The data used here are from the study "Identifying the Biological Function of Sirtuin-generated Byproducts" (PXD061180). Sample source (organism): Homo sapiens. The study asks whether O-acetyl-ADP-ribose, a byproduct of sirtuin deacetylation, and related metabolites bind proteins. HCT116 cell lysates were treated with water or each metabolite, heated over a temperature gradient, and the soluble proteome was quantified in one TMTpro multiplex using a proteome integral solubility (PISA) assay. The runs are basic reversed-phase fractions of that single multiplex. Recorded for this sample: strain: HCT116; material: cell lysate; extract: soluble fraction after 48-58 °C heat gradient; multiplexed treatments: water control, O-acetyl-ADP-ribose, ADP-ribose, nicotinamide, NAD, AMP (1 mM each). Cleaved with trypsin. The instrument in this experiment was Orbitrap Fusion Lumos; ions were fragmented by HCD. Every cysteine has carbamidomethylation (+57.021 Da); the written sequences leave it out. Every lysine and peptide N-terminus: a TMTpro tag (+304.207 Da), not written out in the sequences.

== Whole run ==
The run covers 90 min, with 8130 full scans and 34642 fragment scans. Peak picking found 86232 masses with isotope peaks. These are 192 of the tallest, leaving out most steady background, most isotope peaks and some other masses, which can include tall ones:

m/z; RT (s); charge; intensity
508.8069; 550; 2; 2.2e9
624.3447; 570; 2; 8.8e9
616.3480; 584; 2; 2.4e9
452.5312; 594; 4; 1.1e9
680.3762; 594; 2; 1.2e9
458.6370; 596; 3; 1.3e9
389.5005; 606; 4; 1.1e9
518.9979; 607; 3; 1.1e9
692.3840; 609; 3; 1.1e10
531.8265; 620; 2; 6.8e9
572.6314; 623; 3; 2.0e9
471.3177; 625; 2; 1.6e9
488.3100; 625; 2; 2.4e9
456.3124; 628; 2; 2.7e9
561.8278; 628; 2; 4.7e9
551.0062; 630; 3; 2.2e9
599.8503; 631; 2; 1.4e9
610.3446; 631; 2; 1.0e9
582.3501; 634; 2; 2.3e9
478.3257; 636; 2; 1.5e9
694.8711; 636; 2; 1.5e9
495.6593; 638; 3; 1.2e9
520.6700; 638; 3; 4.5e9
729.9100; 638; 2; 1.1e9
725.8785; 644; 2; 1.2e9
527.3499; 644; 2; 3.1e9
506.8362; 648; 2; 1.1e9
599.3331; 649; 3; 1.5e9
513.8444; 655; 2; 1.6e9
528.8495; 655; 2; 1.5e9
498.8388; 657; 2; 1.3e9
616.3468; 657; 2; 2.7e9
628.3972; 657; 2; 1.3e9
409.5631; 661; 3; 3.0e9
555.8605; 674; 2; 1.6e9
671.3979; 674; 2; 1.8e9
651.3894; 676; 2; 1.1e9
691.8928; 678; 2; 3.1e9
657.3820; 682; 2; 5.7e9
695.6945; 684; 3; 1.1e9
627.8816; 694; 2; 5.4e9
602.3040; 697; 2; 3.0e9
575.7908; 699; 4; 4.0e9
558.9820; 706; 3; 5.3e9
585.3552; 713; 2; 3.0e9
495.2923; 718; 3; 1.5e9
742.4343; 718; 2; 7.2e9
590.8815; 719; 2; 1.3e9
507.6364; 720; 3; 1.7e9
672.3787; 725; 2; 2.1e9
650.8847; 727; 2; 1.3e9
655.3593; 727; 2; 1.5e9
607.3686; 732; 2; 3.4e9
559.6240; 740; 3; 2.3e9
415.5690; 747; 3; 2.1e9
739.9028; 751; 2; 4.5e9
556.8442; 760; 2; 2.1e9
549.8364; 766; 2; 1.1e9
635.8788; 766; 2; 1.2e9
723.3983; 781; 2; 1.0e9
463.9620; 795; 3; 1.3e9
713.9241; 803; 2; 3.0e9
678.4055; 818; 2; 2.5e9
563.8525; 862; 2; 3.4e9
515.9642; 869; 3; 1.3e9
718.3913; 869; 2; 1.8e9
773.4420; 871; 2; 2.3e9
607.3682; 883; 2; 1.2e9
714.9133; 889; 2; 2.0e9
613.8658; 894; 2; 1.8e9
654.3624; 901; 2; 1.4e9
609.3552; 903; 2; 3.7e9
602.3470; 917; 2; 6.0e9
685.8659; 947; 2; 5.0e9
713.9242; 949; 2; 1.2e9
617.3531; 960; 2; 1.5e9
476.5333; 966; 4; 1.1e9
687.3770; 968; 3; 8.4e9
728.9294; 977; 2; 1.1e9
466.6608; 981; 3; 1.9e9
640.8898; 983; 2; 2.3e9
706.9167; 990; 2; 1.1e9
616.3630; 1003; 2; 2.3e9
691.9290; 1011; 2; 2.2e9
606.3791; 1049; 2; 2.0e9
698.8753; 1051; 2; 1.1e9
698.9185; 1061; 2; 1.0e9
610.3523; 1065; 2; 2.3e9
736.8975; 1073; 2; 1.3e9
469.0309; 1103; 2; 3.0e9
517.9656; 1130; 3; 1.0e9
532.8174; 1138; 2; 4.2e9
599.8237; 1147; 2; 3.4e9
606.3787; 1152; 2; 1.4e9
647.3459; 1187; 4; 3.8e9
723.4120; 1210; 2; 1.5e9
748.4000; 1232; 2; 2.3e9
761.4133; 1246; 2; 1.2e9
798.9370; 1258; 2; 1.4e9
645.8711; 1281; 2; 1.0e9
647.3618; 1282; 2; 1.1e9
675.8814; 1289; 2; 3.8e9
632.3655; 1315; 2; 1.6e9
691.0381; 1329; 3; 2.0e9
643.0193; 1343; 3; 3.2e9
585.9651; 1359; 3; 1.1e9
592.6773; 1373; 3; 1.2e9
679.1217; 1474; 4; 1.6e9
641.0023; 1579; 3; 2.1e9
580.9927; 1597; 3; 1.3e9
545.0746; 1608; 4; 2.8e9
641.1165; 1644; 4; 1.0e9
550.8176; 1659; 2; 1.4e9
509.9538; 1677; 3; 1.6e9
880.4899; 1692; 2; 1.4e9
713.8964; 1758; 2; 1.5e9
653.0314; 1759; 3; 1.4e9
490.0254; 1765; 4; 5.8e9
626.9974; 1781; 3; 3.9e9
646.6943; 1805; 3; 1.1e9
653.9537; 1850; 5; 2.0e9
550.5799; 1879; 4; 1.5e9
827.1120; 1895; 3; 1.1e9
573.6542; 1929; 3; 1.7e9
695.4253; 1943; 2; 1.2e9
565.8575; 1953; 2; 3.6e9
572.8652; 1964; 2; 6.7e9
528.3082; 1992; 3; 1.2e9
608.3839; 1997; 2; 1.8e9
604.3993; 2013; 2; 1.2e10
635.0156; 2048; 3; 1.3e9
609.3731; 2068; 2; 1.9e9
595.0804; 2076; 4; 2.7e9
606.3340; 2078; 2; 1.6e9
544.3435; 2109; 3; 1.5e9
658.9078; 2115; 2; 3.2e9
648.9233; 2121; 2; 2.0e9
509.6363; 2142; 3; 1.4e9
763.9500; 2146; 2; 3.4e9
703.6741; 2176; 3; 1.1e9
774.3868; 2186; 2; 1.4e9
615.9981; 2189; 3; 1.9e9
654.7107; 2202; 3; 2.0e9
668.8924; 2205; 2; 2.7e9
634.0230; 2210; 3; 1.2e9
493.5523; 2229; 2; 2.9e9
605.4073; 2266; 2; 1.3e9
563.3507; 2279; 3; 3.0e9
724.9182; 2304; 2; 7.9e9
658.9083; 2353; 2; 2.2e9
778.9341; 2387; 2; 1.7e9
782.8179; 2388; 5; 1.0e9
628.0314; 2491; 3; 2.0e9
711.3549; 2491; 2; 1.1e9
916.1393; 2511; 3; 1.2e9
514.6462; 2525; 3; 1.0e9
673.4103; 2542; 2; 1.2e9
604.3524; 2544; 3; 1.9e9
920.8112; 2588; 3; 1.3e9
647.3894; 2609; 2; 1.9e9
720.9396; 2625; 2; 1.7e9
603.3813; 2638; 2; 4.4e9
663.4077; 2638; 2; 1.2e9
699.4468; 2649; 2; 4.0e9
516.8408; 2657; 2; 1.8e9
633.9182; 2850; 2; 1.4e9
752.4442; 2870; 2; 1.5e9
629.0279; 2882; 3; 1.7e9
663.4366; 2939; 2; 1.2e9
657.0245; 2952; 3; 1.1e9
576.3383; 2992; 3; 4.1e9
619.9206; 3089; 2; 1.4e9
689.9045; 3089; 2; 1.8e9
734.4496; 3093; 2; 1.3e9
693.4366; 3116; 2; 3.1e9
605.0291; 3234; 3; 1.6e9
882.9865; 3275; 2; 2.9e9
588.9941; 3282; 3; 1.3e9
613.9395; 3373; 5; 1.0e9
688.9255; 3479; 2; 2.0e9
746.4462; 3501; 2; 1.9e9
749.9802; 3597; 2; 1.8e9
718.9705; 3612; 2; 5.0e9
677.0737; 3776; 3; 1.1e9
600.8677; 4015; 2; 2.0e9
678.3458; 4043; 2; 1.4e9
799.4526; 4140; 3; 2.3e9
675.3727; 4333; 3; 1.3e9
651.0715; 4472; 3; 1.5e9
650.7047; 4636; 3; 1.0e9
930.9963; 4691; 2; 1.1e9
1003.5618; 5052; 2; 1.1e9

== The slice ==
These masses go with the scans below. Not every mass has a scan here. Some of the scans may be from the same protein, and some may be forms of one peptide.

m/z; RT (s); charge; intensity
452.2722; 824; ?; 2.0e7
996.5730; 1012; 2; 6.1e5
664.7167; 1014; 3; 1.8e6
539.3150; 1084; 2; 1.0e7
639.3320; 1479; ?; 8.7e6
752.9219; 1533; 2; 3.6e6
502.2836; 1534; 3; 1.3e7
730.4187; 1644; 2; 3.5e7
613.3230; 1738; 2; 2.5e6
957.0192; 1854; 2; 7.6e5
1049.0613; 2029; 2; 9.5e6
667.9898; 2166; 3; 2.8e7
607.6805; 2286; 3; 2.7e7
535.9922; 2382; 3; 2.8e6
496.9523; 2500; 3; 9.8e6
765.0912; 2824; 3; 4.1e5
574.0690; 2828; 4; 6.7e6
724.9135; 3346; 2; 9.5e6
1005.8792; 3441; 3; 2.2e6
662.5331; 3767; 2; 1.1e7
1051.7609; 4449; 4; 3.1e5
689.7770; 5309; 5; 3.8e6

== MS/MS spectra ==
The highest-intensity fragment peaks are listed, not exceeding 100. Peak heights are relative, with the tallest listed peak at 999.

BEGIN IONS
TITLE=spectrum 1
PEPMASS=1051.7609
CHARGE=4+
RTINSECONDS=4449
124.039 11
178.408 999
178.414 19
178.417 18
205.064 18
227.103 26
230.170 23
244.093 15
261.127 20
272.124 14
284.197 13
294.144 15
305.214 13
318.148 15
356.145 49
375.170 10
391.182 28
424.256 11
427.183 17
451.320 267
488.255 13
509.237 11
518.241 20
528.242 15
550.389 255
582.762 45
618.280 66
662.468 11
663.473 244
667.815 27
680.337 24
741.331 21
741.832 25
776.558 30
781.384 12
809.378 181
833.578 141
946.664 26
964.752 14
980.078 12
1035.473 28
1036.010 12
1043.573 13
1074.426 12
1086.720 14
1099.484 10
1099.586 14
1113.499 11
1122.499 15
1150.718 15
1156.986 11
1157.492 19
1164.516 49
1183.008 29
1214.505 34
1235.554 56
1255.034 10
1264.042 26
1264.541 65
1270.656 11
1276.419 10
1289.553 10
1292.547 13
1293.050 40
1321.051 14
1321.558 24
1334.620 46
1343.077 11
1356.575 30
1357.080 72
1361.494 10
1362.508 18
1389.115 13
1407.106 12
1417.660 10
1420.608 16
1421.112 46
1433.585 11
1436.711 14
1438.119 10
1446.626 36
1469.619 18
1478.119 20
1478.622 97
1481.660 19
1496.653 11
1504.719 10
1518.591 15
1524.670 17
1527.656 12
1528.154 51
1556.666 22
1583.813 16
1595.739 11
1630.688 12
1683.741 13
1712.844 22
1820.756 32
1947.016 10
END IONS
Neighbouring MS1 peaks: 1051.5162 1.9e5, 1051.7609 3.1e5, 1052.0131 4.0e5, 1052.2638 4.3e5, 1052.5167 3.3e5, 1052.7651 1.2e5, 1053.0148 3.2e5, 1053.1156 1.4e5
Top candidate: GTGCEPEEAVM[Oxidation]IGDDCRDDVGGAQDVGM[Oxidation]LGILVK
Estimated confidence: 99%
From: Haloacid dehalogenase-like hydrolase domain-containing protein 2 (HDHD2, Q9H0R4)
Interpreted peaks: 272.124 int DVG, 284.197 int LGI, 305.214 cleaved tag, 318.148 int AVM[Oxidation], 356.145 int EPE, 375.170 int GM[Oxidation]LG, 427.183 int PEEA, 451.320 y1, 550.389 y2, 663.473 y3, 680.337 b4, 776.558 y4, 781.384 a5, 809.378 b5, 833.578 y5, 946.664 y6, 1035.473 b7, 1086.720 y8-CH4SO, 1099.484 b17^2, 1150.718 y8, 1156.986 b18^2, 1157.492 b18^2 M+1, 1164.516 b8, 1214.505 b19^2, 1235.554 b9, 1255.034 b20-H2O^2, 1264.042 b20^2, 1264.541 b20^2 M+1, 1292.547 b21^2, 1321.051 b22^2, 1321.558 b22^2 M+1, 1334.620 b10, 1356.575 b23^2, 1357.080 b23^2 M+1, 1417.660 b11-CH4SO, 1420.608 b24^2, 1421.112 b24^2 M+1, 1469.619 b25-NH3^2, 1478.119 b25^2, 1481.660 b11, 1527.656 b26^2

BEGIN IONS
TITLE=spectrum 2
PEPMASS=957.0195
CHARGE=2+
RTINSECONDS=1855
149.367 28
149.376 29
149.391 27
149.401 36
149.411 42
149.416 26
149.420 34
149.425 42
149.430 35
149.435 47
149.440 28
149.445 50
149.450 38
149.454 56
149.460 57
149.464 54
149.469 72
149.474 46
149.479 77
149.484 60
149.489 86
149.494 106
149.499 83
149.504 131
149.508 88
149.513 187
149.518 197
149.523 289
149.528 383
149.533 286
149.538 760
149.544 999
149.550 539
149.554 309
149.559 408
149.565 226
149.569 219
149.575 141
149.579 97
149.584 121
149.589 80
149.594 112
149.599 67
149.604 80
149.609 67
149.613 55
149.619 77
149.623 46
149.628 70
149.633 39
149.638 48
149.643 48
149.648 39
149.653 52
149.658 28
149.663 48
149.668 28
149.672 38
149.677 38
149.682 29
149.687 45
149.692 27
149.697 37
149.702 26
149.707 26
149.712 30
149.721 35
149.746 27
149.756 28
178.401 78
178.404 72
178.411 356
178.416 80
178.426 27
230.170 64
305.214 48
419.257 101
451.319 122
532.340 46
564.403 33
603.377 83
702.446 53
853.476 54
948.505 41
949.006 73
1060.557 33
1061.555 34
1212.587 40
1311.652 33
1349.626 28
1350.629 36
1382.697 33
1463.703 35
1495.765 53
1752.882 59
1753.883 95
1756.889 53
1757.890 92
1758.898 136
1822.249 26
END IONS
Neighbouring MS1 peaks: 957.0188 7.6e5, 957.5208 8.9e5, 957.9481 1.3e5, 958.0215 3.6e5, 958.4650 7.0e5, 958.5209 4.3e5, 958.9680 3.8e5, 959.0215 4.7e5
Top candidate: NLAVNEDCELK
Estimated confidence: 70%
From: Mitogen-activated protein kinase 14 (MAPK14, Q16539) (or a close relative), if the peptide is right
Interpreted peaks: 305.214 cleaved tag, 419.257 b1, 451.319 y1, 532.340 b2, 564.403 y2, 603.377 b3, 702.446 b4, 853.476 y4, 948.505 p-NH3^2, 949.006 p-NH3^2 M+1, 1060.557 b7, 1061.555 b7 M+1, 1349.626 b9, 1350.629 b9 M+1

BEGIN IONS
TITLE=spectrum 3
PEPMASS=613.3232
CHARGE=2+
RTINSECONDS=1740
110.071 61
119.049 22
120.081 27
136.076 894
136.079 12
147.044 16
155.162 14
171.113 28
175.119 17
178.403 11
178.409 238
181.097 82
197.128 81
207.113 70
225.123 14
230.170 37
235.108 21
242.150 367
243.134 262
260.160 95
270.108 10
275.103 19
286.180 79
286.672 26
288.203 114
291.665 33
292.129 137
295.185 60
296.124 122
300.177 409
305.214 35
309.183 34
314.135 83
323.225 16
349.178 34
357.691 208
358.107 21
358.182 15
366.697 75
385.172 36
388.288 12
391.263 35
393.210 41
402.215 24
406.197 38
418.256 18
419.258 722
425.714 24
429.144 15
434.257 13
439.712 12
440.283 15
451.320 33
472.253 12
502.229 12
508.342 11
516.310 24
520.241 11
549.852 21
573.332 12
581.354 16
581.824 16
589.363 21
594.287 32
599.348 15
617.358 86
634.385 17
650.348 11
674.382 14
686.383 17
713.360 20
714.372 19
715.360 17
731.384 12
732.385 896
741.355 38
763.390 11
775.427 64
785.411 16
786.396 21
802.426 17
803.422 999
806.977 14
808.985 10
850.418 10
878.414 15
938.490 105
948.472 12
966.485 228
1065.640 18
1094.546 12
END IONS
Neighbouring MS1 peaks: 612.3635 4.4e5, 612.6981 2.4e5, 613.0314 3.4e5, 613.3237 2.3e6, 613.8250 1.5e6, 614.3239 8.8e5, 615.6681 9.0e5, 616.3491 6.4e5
Top candidate: NPTDAYQL
Estimated confidence: 99%
From: Coatomer subunit alpha (COPA, P53621)
Interpreted peaks: 136.076 Y immonium, 207.113 int AY-CO, 235.108 int AY, 242.150 y2-H2O, 243.134 y2-NH3, 260.160 y2, 292.129 int YQ, 296.124 int PTD-H2O, 305.214 cleaved tag, 314.135 int PTD, 385.172 int PTDA, 391.263 a1, 406.197 y3-NH3, 419.258 b1, 516.310 b2, 589.363 a3, 599.348 b3-H2O, 617.358 b3, 714.372 b4-H2O, 715.360 b4-NH3, 732.385 b4, 775.427 a5, 785.411 b5-H2O, 786.396 b5-NH3, 803.422 b5, 938.490 a6, 948.472 b6-H2O, 966.485 b6, 1094.546 b7

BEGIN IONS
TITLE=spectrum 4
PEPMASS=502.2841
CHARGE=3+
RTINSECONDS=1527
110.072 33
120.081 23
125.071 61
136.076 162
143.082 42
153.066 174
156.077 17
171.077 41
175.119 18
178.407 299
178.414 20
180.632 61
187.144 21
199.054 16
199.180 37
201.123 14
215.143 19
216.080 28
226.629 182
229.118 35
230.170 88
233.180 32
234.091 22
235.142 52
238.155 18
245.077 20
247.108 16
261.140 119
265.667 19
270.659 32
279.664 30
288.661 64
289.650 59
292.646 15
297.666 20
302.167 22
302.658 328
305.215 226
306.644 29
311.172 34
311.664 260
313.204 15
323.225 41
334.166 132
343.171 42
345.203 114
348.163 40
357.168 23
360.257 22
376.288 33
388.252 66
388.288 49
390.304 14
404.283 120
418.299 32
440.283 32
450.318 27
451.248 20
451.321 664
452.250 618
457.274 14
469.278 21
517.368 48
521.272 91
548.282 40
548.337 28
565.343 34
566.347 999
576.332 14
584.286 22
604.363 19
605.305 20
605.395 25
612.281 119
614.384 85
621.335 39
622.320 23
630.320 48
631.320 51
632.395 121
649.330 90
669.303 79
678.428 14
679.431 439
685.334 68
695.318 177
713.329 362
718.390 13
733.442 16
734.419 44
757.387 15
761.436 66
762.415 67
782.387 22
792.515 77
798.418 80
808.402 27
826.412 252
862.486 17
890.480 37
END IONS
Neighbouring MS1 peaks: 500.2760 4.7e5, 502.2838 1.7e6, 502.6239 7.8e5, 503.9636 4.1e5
Top candidate: M[Oxidation]CTLIDK
Estimated confidence: 99%
From: Coatomer subunit alpha (COPA, P53621)
Interpreted peaks: 201.123 int ID-CO, 229.118 int ID, 305.215 cleaved tag, 388.252 y4-NH3^2, 451.321 y1, 452.250 b1, 548.282 b2-CH4SO, 548.337 y2-H2O, 566.347 y2, 584.286 a2, 612.281 b2, 649.330 b3-CH4SO, 679.431 y3, 685.334 a3, 695.318 b3-H2O, 713.329 b3, 762.415 b4-CH4SO, 792.515 y4, 798.418 a4, 808.402 b4-H2O, 826.412 b4

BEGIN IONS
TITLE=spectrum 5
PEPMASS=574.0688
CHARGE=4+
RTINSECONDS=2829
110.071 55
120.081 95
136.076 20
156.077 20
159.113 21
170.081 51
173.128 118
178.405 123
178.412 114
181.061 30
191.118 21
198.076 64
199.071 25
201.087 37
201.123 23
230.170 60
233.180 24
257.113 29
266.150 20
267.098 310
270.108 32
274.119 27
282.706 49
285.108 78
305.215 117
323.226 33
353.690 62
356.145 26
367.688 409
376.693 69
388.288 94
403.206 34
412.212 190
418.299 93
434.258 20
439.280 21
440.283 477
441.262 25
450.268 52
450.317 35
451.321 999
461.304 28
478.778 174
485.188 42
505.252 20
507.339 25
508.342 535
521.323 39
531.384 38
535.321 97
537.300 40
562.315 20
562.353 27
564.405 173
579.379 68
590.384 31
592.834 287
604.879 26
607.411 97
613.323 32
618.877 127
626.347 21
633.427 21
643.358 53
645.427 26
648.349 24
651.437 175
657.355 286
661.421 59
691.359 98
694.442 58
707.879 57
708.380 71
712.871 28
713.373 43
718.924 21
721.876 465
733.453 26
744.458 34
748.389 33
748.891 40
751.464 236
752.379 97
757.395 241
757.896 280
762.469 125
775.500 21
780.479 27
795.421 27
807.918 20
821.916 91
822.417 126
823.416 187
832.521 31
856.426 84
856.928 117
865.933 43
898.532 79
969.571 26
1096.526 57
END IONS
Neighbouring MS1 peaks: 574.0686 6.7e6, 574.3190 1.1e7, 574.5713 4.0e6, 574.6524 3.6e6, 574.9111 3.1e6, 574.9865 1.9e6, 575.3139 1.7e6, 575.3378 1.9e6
Top candidate: LTAATHGLDEEAESLK
Estimated confidence: 99%
From: Coatomer subunit alpha (COPA, P53621)
Interpreted peaks: 110.071 H immonium, 173.128 int SL-CO, 201.087 int EA, 201.123 int SL, 282.706 y2^2, 305.215 cleaved tag, 418.299 b1, 441.262 b6-H2O^2, 450.268 b6^2, 451.321 y1, 478.778 b7^2, 535.321 b8^2, 564.405 y2, 590.384 b3, 592.834 b9^2, 633.427 y3-H2O, 648.349 b10-H2O^2, 651.437 y3, 657.355 b10^2, 661.421 b4, 712.871 b11-H2O^2, 713.373 b11-H2O^2 M+1, 721.876 b11^2, 744.458 b5-H2O, 748.389 b12-H2O^2, 748.891 b12-H2O^2 M+1, 757.395 b12^2, 757.896 b12^2 M+1, 762.469 b5, 780.479 y4, 807.918 y12-H2O^2, 821.916 b13^2, 822.417 b13^2 M+1, 856.426 b14-H2O^2, 856.928 b14-H2O^2 M+1

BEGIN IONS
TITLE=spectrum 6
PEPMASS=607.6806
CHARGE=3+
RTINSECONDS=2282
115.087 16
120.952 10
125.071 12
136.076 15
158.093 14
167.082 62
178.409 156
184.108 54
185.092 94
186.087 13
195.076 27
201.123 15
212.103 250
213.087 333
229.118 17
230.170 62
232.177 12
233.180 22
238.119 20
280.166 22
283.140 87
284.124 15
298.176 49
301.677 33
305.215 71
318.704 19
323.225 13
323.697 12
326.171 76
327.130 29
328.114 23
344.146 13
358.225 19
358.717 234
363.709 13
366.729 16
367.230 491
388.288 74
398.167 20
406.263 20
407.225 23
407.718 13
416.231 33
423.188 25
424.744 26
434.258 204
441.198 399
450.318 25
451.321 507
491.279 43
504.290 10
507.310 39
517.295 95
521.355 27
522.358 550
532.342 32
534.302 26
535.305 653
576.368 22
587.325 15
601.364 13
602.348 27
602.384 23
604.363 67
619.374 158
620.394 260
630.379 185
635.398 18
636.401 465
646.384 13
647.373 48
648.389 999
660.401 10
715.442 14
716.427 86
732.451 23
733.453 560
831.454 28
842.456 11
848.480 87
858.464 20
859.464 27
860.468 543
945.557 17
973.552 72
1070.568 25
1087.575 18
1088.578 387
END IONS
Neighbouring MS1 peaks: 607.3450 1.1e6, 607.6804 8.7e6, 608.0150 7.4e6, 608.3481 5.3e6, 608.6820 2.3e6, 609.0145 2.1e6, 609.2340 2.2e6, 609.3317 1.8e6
Top candidate: ETIPDIDPNAK
Estimated confidence: 99%
From: Coatomer subunit alpha (COPA, P53621)
Interpreted peaks: 158.093 int NA-CO, 184.108 int PN-CO, 185.092 int PD-CO, 186.087 int NA, 201.123 int DI-CO, 212.103 int PN, 213.087 int PD, 229.118 int DI, 283.140 int PNA, 305.215 cleaved tag, 318.704 y3^2, 326.171 int IPD, 327.130 int DPN, 344.146 int DID, 358.717 y4-NH3^2, 367.230 y4^2, 398.167 int DPNA, 406.263 a1, 416.231 y5-NH3^2, 424.744 y5^2, 434.258 b1, 441.198 int PDID, 451.321 y1, 507.310 a2, 517.295 b2-H2O, 522.358 y2, 535.305 b2, 587.325 y8^2, 619.374 y3-NH3, 620.394 a3, 630.379 b3-H2O, 636.401 y3, 648.389 b3, 715.442 y4-H2O, 716.427 y4-NH3, 733.453 y4, 831.454 y5-NH3, 842.456 b5-H2O, 848.480 y5, 860.468 b5, 945.557 a6, 973.552 b6, 1070.568 b7-H2O, 1088.578 b7

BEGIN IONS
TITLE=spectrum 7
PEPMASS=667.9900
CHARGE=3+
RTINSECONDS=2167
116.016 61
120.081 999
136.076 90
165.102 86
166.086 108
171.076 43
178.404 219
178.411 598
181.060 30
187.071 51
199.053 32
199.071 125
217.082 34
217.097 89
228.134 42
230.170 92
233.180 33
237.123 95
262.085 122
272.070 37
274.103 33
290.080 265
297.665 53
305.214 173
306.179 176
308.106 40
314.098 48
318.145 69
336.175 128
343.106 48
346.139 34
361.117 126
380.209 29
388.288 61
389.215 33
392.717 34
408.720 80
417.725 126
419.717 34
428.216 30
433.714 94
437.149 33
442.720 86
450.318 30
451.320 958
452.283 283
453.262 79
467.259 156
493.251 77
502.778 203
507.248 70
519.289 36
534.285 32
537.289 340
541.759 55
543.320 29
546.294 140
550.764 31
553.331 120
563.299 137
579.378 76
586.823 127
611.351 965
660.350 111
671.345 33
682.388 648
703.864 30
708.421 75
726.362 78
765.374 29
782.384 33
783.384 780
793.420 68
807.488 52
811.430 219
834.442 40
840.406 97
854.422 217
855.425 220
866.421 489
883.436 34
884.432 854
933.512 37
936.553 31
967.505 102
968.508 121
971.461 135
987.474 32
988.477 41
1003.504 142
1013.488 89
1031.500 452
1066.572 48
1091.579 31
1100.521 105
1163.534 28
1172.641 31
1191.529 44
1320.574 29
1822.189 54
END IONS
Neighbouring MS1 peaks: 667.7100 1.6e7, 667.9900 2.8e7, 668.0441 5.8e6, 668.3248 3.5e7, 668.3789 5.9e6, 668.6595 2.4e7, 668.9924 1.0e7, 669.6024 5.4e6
Top candidate: FTDDTFCEACK
Estimated confidence: 99%
From: Ras-related protein Rab-12 (RAB12, Q6IQ22)
Interpreted peaks: 120.081 F immonium, 199.071 int TD-H2O, 217.082 int TD, 262.085 int CE-CO, 272.070 int CE-H2O, 290.080 int CE, 297.665 y2-NH3^2, 305.214 cleaved tag, 306.179 y2^2, 308.106 int FC, 343.106 int CEA-H2O, 361.117 int CEA, 437.149 int FCE, 451.320 y1, 452.283 b1, 550.764 y6-H2O^2, 553.331 b2, 611.351 y2, 682.388 y3, 765.374 b4-H2O, 783.384 b4, 793.420 y4-H2O, 811.430 y4, 866.421 b5-H2O, 884.432 b5, 971.461 y5, 1003.504 a6, 1013.488 b6-H2O, 1031.500 b6, 1100.521 y6-H2O, 1163.534 a7, 1191.529 b7, 1320.574 b8

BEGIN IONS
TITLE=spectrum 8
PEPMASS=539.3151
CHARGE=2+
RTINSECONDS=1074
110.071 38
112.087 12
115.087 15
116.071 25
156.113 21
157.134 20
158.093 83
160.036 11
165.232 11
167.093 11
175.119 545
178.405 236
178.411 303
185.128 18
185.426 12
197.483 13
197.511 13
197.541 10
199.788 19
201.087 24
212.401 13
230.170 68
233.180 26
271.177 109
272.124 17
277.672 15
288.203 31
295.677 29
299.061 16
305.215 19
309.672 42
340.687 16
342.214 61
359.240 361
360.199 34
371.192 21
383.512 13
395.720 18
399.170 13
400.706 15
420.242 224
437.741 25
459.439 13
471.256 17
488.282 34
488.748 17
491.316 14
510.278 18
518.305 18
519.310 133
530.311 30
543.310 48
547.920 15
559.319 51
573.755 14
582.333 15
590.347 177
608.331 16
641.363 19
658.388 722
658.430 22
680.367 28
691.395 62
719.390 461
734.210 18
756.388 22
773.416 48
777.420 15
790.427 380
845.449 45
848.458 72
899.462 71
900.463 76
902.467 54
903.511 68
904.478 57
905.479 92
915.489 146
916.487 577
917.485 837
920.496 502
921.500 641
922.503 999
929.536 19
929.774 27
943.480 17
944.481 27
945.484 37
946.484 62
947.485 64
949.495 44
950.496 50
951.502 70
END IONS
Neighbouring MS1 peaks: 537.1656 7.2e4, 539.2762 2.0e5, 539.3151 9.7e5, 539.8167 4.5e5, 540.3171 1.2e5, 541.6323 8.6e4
Top candidate: DVAEALR
Estimated confidence: 99%
From: Alanine--tRNA ligase, mitochondrial (AARS2, Q5JTZ9) (or a close relative)
Interpreted peaks: 112.087 R-NH3 immonium, 158.093 y1-NH3, 175.119 y1, 271.177 y2-NH3, 272.124 int AEA, 288.203 y2, 305.215 cleaved tag, 342.214 y3-NH3, 359.240 y3, 371.192 int VAEA, 420.242 b1, 471.256 y4-NH3, 488.282 y4, 491.316 a2, 519.310 b2, 530.311 p-H2O^2, 559.319 y5, 590.347 b3, 641.363 y6-NH3, 658.388 y6, 691.395 a4, 719.390 b4, 790.427 b5, 903.511 b6

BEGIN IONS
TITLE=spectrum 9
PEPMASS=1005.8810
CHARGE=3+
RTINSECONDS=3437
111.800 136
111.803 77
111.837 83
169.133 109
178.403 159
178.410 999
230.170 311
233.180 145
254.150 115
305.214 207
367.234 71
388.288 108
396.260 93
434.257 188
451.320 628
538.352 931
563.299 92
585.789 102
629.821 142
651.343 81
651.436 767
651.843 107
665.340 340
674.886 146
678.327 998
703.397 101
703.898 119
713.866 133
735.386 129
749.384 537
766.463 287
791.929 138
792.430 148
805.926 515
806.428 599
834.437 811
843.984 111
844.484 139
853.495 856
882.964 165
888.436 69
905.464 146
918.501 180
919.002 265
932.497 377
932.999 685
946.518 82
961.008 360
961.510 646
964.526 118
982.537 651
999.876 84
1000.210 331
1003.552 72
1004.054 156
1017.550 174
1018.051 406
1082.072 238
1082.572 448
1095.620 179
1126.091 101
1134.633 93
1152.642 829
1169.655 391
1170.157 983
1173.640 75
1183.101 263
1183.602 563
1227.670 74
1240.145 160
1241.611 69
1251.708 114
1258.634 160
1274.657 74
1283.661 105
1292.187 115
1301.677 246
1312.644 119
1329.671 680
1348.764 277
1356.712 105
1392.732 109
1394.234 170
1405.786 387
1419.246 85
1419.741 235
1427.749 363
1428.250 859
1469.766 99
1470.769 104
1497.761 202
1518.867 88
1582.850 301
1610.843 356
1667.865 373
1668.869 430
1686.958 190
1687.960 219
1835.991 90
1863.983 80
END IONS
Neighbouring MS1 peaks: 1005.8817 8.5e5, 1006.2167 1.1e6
Top candidate: EEDARPNAAAPALGPVGLESDLSK
Estimated confidence: 99%
From: Rho GTPase-activating protein 27 (ARHGAP27, Q6ZUM4)
Interpreted peaks: 254.150 int GPV, 305.214 cleaved tag, 367.234 int LGPV, 434.257 b1, 451.320 y1, 538.352 y2, 563.299 b2, 585.789 b8-NH3^2, 629.821 b9^2, 651.436 y3, 665.340 b10^2, 674.886 y10^2, 678.327 b3, 703.397 y11^2, 703.898 y11^2 M+1, 713.866 b11^2, 749.384 b12^2, 766.463 y4, 805.926 b13^2, 806.428 b13^2 M+1, 834.437 b14^2, 843.984 y14^2, 844.484 y14^2 M+1, 853.495 y5, 882.964 b15^2, 888.436 b5-NH3, 905.464 b5, 932.497 b16^2, 932.999 b16^2 M+1, 961.008 b17^2, 961.510 b17^2 M+1, 964.526 y6-H2O, 982.537 y6, 999.876 p-H2O^3, 1000.210 p-NH3^3, 1017.550 b18^2, 1018.051 b18^2 M+1, 1082.072 b19^2, 1082.572 b19^2 M+1, 1095.620 y7, 1134.633 y8-H2O, 1152.642 y8, 1169.655 y21^2, 1170.157 y21^2 M+1, 1183.101 b21^2, 1183.602 b21^2 M+1, 1241.611 b9-NH3, 1251.708 y9, 1258.634 b9, 1274.657 b23-NH3^2, 1301.677 a10, 1312.644 b10-NH3, 1329.671 b10, 1348.764 y10, 1405.786 y11, 1469.766 a12, 1470.769 a12 M+1, 1497.761 b12, 1518.867 y12, 1582.850 a13, 1610.843 b13, 1667.865 b14, 1668.869 b14 M+1, 1686.958 y14, 1687.960 y14 M+1, 1835.991 a16, 1863.983 b16

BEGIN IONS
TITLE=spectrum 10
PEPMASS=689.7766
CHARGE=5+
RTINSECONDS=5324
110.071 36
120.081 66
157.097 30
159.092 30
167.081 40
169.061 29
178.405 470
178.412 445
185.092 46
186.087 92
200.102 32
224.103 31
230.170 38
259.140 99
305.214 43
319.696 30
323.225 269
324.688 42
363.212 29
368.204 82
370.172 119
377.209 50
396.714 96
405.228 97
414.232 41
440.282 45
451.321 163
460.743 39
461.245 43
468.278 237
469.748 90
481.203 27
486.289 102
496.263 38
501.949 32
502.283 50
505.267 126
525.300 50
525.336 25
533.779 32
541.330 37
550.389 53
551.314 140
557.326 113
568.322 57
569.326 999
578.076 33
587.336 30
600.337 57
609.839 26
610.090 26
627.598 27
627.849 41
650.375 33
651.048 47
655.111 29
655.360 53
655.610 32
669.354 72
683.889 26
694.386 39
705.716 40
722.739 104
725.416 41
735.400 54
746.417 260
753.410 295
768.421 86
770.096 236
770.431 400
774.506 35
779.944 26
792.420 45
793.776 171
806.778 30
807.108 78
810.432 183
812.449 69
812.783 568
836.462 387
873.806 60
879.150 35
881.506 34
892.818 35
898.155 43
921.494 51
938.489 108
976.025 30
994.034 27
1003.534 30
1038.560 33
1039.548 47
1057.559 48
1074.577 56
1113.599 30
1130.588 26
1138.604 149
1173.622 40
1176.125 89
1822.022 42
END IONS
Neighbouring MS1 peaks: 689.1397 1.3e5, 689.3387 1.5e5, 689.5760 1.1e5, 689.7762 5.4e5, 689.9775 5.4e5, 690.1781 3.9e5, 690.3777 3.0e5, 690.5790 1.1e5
Top candidate: unidentified

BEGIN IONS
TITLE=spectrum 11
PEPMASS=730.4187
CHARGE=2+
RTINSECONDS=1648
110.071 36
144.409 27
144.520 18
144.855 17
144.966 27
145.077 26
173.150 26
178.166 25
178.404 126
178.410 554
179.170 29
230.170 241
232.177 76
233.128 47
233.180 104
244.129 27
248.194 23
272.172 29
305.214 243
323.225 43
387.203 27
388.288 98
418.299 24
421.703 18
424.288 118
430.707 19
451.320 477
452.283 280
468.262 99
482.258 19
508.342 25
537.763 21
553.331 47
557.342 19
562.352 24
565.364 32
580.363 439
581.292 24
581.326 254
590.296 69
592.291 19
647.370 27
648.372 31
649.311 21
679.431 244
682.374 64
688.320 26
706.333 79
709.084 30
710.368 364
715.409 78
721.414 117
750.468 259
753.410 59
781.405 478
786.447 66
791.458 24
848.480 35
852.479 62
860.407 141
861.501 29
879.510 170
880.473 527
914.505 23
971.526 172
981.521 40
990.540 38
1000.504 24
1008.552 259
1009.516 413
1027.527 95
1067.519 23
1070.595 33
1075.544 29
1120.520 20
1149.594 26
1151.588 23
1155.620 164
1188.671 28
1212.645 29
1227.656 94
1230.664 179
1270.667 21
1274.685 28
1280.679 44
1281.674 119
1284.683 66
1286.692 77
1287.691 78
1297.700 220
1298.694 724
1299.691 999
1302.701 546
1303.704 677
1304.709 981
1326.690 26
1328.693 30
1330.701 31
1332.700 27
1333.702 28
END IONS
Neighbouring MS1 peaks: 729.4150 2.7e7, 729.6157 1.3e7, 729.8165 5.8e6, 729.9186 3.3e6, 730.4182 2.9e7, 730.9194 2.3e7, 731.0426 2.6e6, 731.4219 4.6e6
Top candidate: FEEAVEK
Estimated confidence: 99%
From: Coatomer subunit alpha (COPA, P53621)
Interpreted peaks: 305.214 cleaved tag, 424.288 a1, 451.320 y1, 452.283 b1, 553.331 a2, 562.352 y2-H2O, 580.363 y2, 581.326 b2, 679.431 y3, 682.374 a3, 710.368 b3, 721.414 p-H2O^2, 750.468 y4, 753.410 a4, 781.405 b4, 852.479 a5, 861.501 y5-H2O, 879.510 y5, 880.473 b5, 981.521 a6, 990.540 y6-H2O, 1008.552 y6, 1009.516 b6

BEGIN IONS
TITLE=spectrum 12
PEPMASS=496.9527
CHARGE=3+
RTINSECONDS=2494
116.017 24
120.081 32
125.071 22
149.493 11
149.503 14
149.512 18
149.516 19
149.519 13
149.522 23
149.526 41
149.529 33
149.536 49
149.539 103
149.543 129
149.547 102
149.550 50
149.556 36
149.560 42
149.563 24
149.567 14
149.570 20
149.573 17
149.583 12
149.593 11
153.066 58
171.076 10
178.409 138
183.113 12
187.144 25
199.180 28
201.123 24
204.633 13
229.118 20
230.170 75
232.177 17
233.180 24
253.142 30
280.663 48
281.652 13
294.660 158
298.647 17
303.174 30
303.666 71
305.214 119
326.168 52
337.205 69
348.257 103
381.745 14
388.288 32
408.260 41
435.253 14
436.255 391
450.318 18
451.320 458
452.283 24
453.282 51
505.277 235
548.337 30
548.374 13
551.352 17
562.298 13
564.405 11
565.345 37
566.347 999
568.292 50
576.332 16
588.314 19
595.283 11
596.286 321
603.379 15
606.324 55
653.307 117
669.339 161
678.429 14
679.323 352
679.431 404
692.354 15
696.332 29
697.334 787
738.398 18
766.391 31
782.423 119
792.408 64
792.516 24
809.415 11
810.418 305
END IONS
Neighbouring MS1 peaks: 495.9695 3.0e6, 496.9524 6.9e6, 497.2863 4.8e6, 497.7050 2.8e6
Relative to scan 4, this peptide measures about 15.99 Da lighter. Recurring here: scan 4's y1, y2, y3 and y4. Moved by the same mass: scan 4's b1 to 436.255, b2 to 596.286, b3 to 697.334, b4 to 810.418.
Top candidate: MCTLIDK
Estimated confidence: 99%
From: Coatomer subunit alpha (COPA, P53621)
Interpreted peaks: 201.123 int ID-CO, 229.118 int ID, 305.214 cleaved tag, 408.260 a1, 436.255 b1, 451.320 y1, 548.337 y2-H2O, 566.347 y2, 568.292 a2, 596.286 b2, 669.339 a3, 679.323 b3-H2O, 679.431 y3, 697.334 b3, 782.423 a4, 792.408 b4-H2O, 792.516 y4, 810.418 b4

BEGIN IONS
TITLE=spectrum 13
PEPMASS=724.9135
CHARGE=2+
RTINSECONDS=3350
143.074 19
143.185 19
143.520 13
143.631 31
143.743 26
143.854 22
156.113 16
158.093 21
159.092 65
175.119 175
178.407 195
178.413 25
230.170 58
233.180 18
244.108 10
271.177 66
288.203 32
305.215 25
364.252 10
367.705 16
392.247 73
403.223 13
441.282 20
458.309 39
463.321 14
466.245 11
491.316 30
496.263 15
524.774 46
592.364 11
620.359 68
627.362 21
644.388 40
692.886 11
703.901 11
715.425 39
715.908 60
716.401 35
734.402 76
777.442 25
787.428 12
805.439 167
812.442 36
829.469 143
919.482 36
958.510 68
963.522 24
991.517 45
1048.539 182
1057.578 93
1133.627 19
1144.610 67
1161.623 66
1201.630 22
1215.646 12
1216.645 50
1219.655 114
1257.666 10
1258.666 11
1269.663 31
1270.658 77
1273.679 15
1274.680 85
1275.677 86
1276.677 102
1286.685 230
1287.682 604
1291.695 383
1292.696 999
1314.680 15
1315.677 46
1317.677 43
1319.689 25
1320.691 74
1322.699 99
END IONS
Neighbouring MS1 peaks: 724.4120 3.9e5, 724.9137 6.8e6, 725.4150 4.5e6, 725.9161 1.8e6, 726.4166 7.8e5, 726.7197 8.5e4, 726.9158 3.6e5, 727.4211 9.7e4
Top candidate: SVENAWGILR
Estimated confidence: 99%
From: Eukaryotic translation initiation factor 3 subunit D (EIF3D, O15371)
Interpreted peaks: 158.093 y1-NH3, 159.092 W immonium, 175.119 y1, 271.177 y2-NH3, 288.203 y2, 305.215 cleaved tag, 364.252 a1, 392.247 b1, 441.282 y4-NH3, 458.309 y4, 463.321 a2, 491.316 b2, 592.364 a3, 620.359 b3, 627.362 y5-NH3, 644.388 y5, 715.425 y6, 715.908 p-H2O^2, 716.401 p-NH3^2, 734.402 b4, 777.442 a5, 787.428 b5-H2O, 805.439 b5, 812.442 y7-NH3, 829.469 y7, 958.510 y8, 963.522 a6, 991.517 b6, 1048.539 b7, 1057.578 y9, 1133.627 a8, 1161.623 b8

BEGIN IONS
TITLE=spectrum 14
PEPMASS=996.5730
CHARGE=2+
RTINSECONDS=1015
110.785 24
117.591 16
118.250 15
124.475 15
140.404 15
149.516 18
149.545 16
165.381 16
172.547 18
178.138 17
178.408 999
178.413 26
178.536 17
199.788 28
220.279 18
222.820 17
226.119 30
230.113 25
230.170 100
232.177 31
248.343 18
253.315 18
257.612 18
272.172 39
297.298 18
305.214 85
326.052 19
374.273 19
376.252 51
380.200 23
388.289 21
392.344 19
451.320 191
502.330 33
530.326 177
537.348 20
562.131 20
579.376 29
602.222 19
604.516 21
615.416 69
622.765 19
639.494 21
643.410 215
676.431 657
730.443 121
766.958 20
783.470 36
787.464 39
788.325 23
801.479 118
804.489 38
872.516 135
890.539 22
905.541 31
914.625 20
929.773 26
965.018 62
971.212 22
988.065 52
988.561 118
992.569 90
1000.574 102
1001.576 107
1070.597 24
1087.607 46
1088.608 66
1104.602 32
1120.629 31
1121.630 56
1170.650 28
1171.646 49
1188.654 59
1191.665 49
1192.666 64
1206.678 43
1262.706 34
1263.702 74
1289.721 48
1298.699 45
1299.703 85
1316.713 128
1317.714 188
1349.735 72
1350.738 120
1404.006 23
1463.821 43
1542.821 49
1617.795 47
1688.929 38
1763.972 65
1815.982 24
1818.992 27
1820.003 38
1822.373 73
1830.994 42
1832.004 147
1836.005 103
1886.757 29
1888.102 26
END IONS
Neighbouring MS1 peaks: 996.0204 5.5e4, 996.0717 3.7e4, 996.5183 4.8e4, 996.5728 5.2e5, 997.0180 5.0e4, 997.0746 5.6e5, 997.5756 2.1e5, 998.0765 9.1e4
Top candidate: PQISAAQSTQPQK
Estimated confidence: 99%
From: Ubiquitin-associated protein 2 (UBAP2, Q5T6F2)
Interpreted peaks: 226.119 int QP, 230.113 int TQ, 305.214 cleaved tag, 374.273 a1, 451.320 y1, 502.330 a2, 530.326 b2, 579.376 y2, 615.416 a3, 643.410 b3, 676.431 y3, 730.443 b4, 783.470 b5-H2O, 787.464 y4-NH3, 801.479 b5, 804.489 y4, 872.516 b6, 905.541 y5, 988.065 p-NH3^2, 988.561 p-NH3^2 M+1, 992.569 y6, 1000.574 b7, 1001.576 b7 M+1, 1087.607 b8, 1120.629 y7, 1170.650 b9-H2O, 1188.654 b9, 1191.665 y8, 1192.666 y8 M+1, 1262.706 y9, 1298.699 b10-H2O, 1316.713 b10, 1317.714 b10 M+1, 1349.735 y10

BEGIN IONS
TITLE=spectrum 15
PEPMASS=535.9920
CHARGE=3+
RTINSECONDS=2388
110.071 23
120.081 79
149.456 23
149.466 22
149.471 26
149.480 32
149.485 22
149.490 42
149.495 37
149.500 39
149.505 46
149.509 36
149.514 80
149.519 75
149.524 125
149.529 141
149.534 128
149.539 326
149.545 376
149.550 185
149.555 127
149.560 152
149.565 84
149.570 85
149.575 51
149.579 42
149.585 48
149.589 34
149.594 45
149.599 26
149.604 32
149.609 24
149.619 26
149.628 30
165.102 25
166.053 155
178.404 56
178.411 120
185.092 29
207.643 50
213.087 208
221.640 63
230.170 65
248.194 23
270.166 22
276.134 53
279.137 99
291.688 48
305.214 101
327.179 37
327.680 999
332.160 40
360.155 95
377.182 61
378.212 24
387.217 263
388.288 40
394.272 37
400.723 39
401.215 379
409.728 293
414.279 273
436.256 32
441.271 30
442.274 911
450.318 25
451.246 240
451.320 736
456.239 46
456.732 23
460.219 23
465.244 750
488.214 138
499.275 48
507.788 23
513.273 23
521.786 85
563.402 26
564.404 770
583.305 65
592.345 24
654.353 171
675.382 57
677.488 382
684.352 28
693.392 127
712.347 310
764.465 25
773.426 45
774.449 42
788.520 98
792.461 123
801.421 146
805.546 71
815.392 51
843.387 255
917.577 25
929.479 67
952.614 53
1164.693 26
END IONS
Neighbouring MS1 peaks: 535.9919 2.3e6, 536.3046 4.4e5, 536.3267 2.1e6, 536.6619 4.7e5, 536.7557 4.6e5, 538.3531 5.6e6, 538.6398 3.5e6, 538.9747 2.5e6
Top candidate: HPDFQLLK
Estimated confidence: 99%
From: Putative RNA polymerase II subunit B1 CTD phosphatase RPAP2 (RPAP2, Q8IXW5)
Interpreted peaks: 110.071 H immonium, 120.081 F immonium, 185.092 int PD-CO, 213.087 int PD, 221.640 b1^2, 270.166 b2^2, 276.134 int FQ, 305.214 cleaved tag, 327.680 b3^2, 360.155 int PDF, 401.215 b4^2, 414.279 a1, 442.274 b1, 451.320 y1, 456.239 b5-H2O^2, 456.732 b5-NH3^2, 465.244 b5^2, 488.214 int PDFQ, 513.273 b6-NH3^2, 521.786 b6^2, 564.404 y2, 654.353 b3, 677.488 y3, 773.426 a4, 788.520 y4-NH3, 801.421 b4, 805.546 y4, 929.479 b5, 952.614 y5, 1164.693 y7

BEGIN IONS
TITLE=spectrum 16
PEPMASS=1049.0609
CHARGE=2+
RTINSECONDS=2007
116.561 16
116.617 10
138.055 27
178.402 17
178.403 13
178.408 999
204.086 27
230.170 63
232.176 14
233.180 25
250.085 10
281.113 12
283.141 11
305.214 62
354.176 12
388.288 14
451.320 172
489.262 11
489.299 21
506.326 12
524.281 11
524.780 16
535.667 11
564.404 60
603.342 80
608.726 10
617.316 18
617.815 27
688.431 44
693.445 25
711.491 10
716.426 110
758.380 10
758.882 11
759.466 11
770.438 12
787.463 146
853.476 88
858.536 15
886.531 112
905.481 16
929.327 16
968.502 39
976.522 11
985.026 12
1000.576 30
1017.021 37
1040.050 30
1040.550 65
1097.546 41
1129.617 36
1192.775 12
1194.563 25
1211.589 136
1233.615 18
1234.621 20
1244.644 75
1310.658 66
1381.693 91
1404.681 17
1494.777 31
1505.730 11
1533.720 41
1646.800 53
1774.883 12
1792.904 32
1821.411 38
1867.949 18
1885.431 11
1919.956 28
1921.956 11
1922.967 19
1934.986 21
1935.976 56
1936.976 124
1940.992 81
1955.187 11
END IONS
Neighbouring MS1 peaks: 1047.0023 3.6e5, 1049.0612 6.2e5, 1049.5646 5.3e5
Top candidate: PSNLAVNEDCELK
Estimated confidence: 99%
From: Mitogen-activated protein kinase 14 (MAPK14, Q16539)
Interpreted peaks: 305.214 cleaved tag, 451.320 y1, 489.299 b2, 564.404 y2, 603.342 b3, 688.431 a4, 693.445 y3, 716.426 b4, 759.466 a5, 770.438 b5-NH3, 787.463 b5, 853.476 y4, 858.536 a6, 886.531 b6, 968.502 y5, 1000.576 b7, 1040.050 p-H2O^2, 1040.550 p-NH3^2, 1097.546 y6, 1129.617 b8, 1194.563 y7-NH3, 1211.589 y7, 1244.644 b9, 1310.658 y8, 1381.693 y9, 1404.681 b10, 1494.777 y10, 1505.730 a11, 1533.720 b11, 1646.800 b12

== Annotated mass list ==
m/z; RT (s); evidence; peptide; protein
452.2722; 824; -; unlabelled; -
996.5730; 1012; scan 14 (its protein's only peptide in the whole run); PQISAAQSTQPQK; UBAP2 (rests on one peptide)
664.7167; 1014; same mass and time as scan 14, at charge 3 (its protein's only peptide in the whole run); PQISAAQSTQPQK; UBAP2 (rests on one peptide)
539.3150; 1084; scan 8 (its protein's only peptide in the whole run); DVAEALR; AARS2 (or a close relative) (rests on one peptide)
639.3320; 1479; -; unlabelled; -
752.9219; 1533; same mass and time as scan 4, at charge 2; M[Oxidation]CTLIDK; COPA
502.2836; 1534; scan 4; M[Oxidation]CTLIDK; COPA
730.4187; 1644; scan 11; FEEAVEK; COPA
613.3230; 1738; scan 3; NPTDAYQL; COPA
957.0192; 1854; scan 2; NLAVNEDCELK (uncertain); MAPK14 (or a close relative), if the peptide is right
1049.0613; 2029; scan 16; PSNLAVNEDCELK; MAPK14
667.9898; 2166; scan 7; FTDDTFCEACK; RAB12
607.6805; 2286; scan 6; ETIPDIDPNAK; COPA
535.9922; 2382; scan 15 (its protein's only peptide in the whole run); HPDFQLLK; RPAP2 (rests on one peptide)
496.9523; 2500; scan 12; MCTLIDK; COPA
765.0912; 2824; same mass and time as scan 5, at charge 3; LTAATHGLDEEAESLK; COPA
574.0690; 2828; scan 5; LTAATHGLDEEAESLK; COPA
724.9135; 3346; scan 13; SVENAWGILR; EIF3D
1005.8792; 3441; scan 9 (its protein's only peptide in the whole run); EEDARPNAAAPALGPVGLESDLSK; ARHGAP27 (rests on one peptide)
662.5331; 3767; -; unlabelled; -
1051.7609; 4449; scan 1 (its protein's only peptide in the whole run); GTGCEPEEAVM[Oxidation]IGDDCRDDVGGAQDVGM[Oxidation]LGILVK; HDHD2 (rests on one peptide)
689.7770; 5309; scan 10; unlabelled; -

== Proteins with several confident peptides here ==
- Scans 3, 4, 5, 6, 11 and 12: 5 peptides of Coatomer subunit alpha (COPA, P53621). These scans cover residues 40-46, 760-775, 783-793, 1022-1028 and 1151-1158 of its 1224 residues.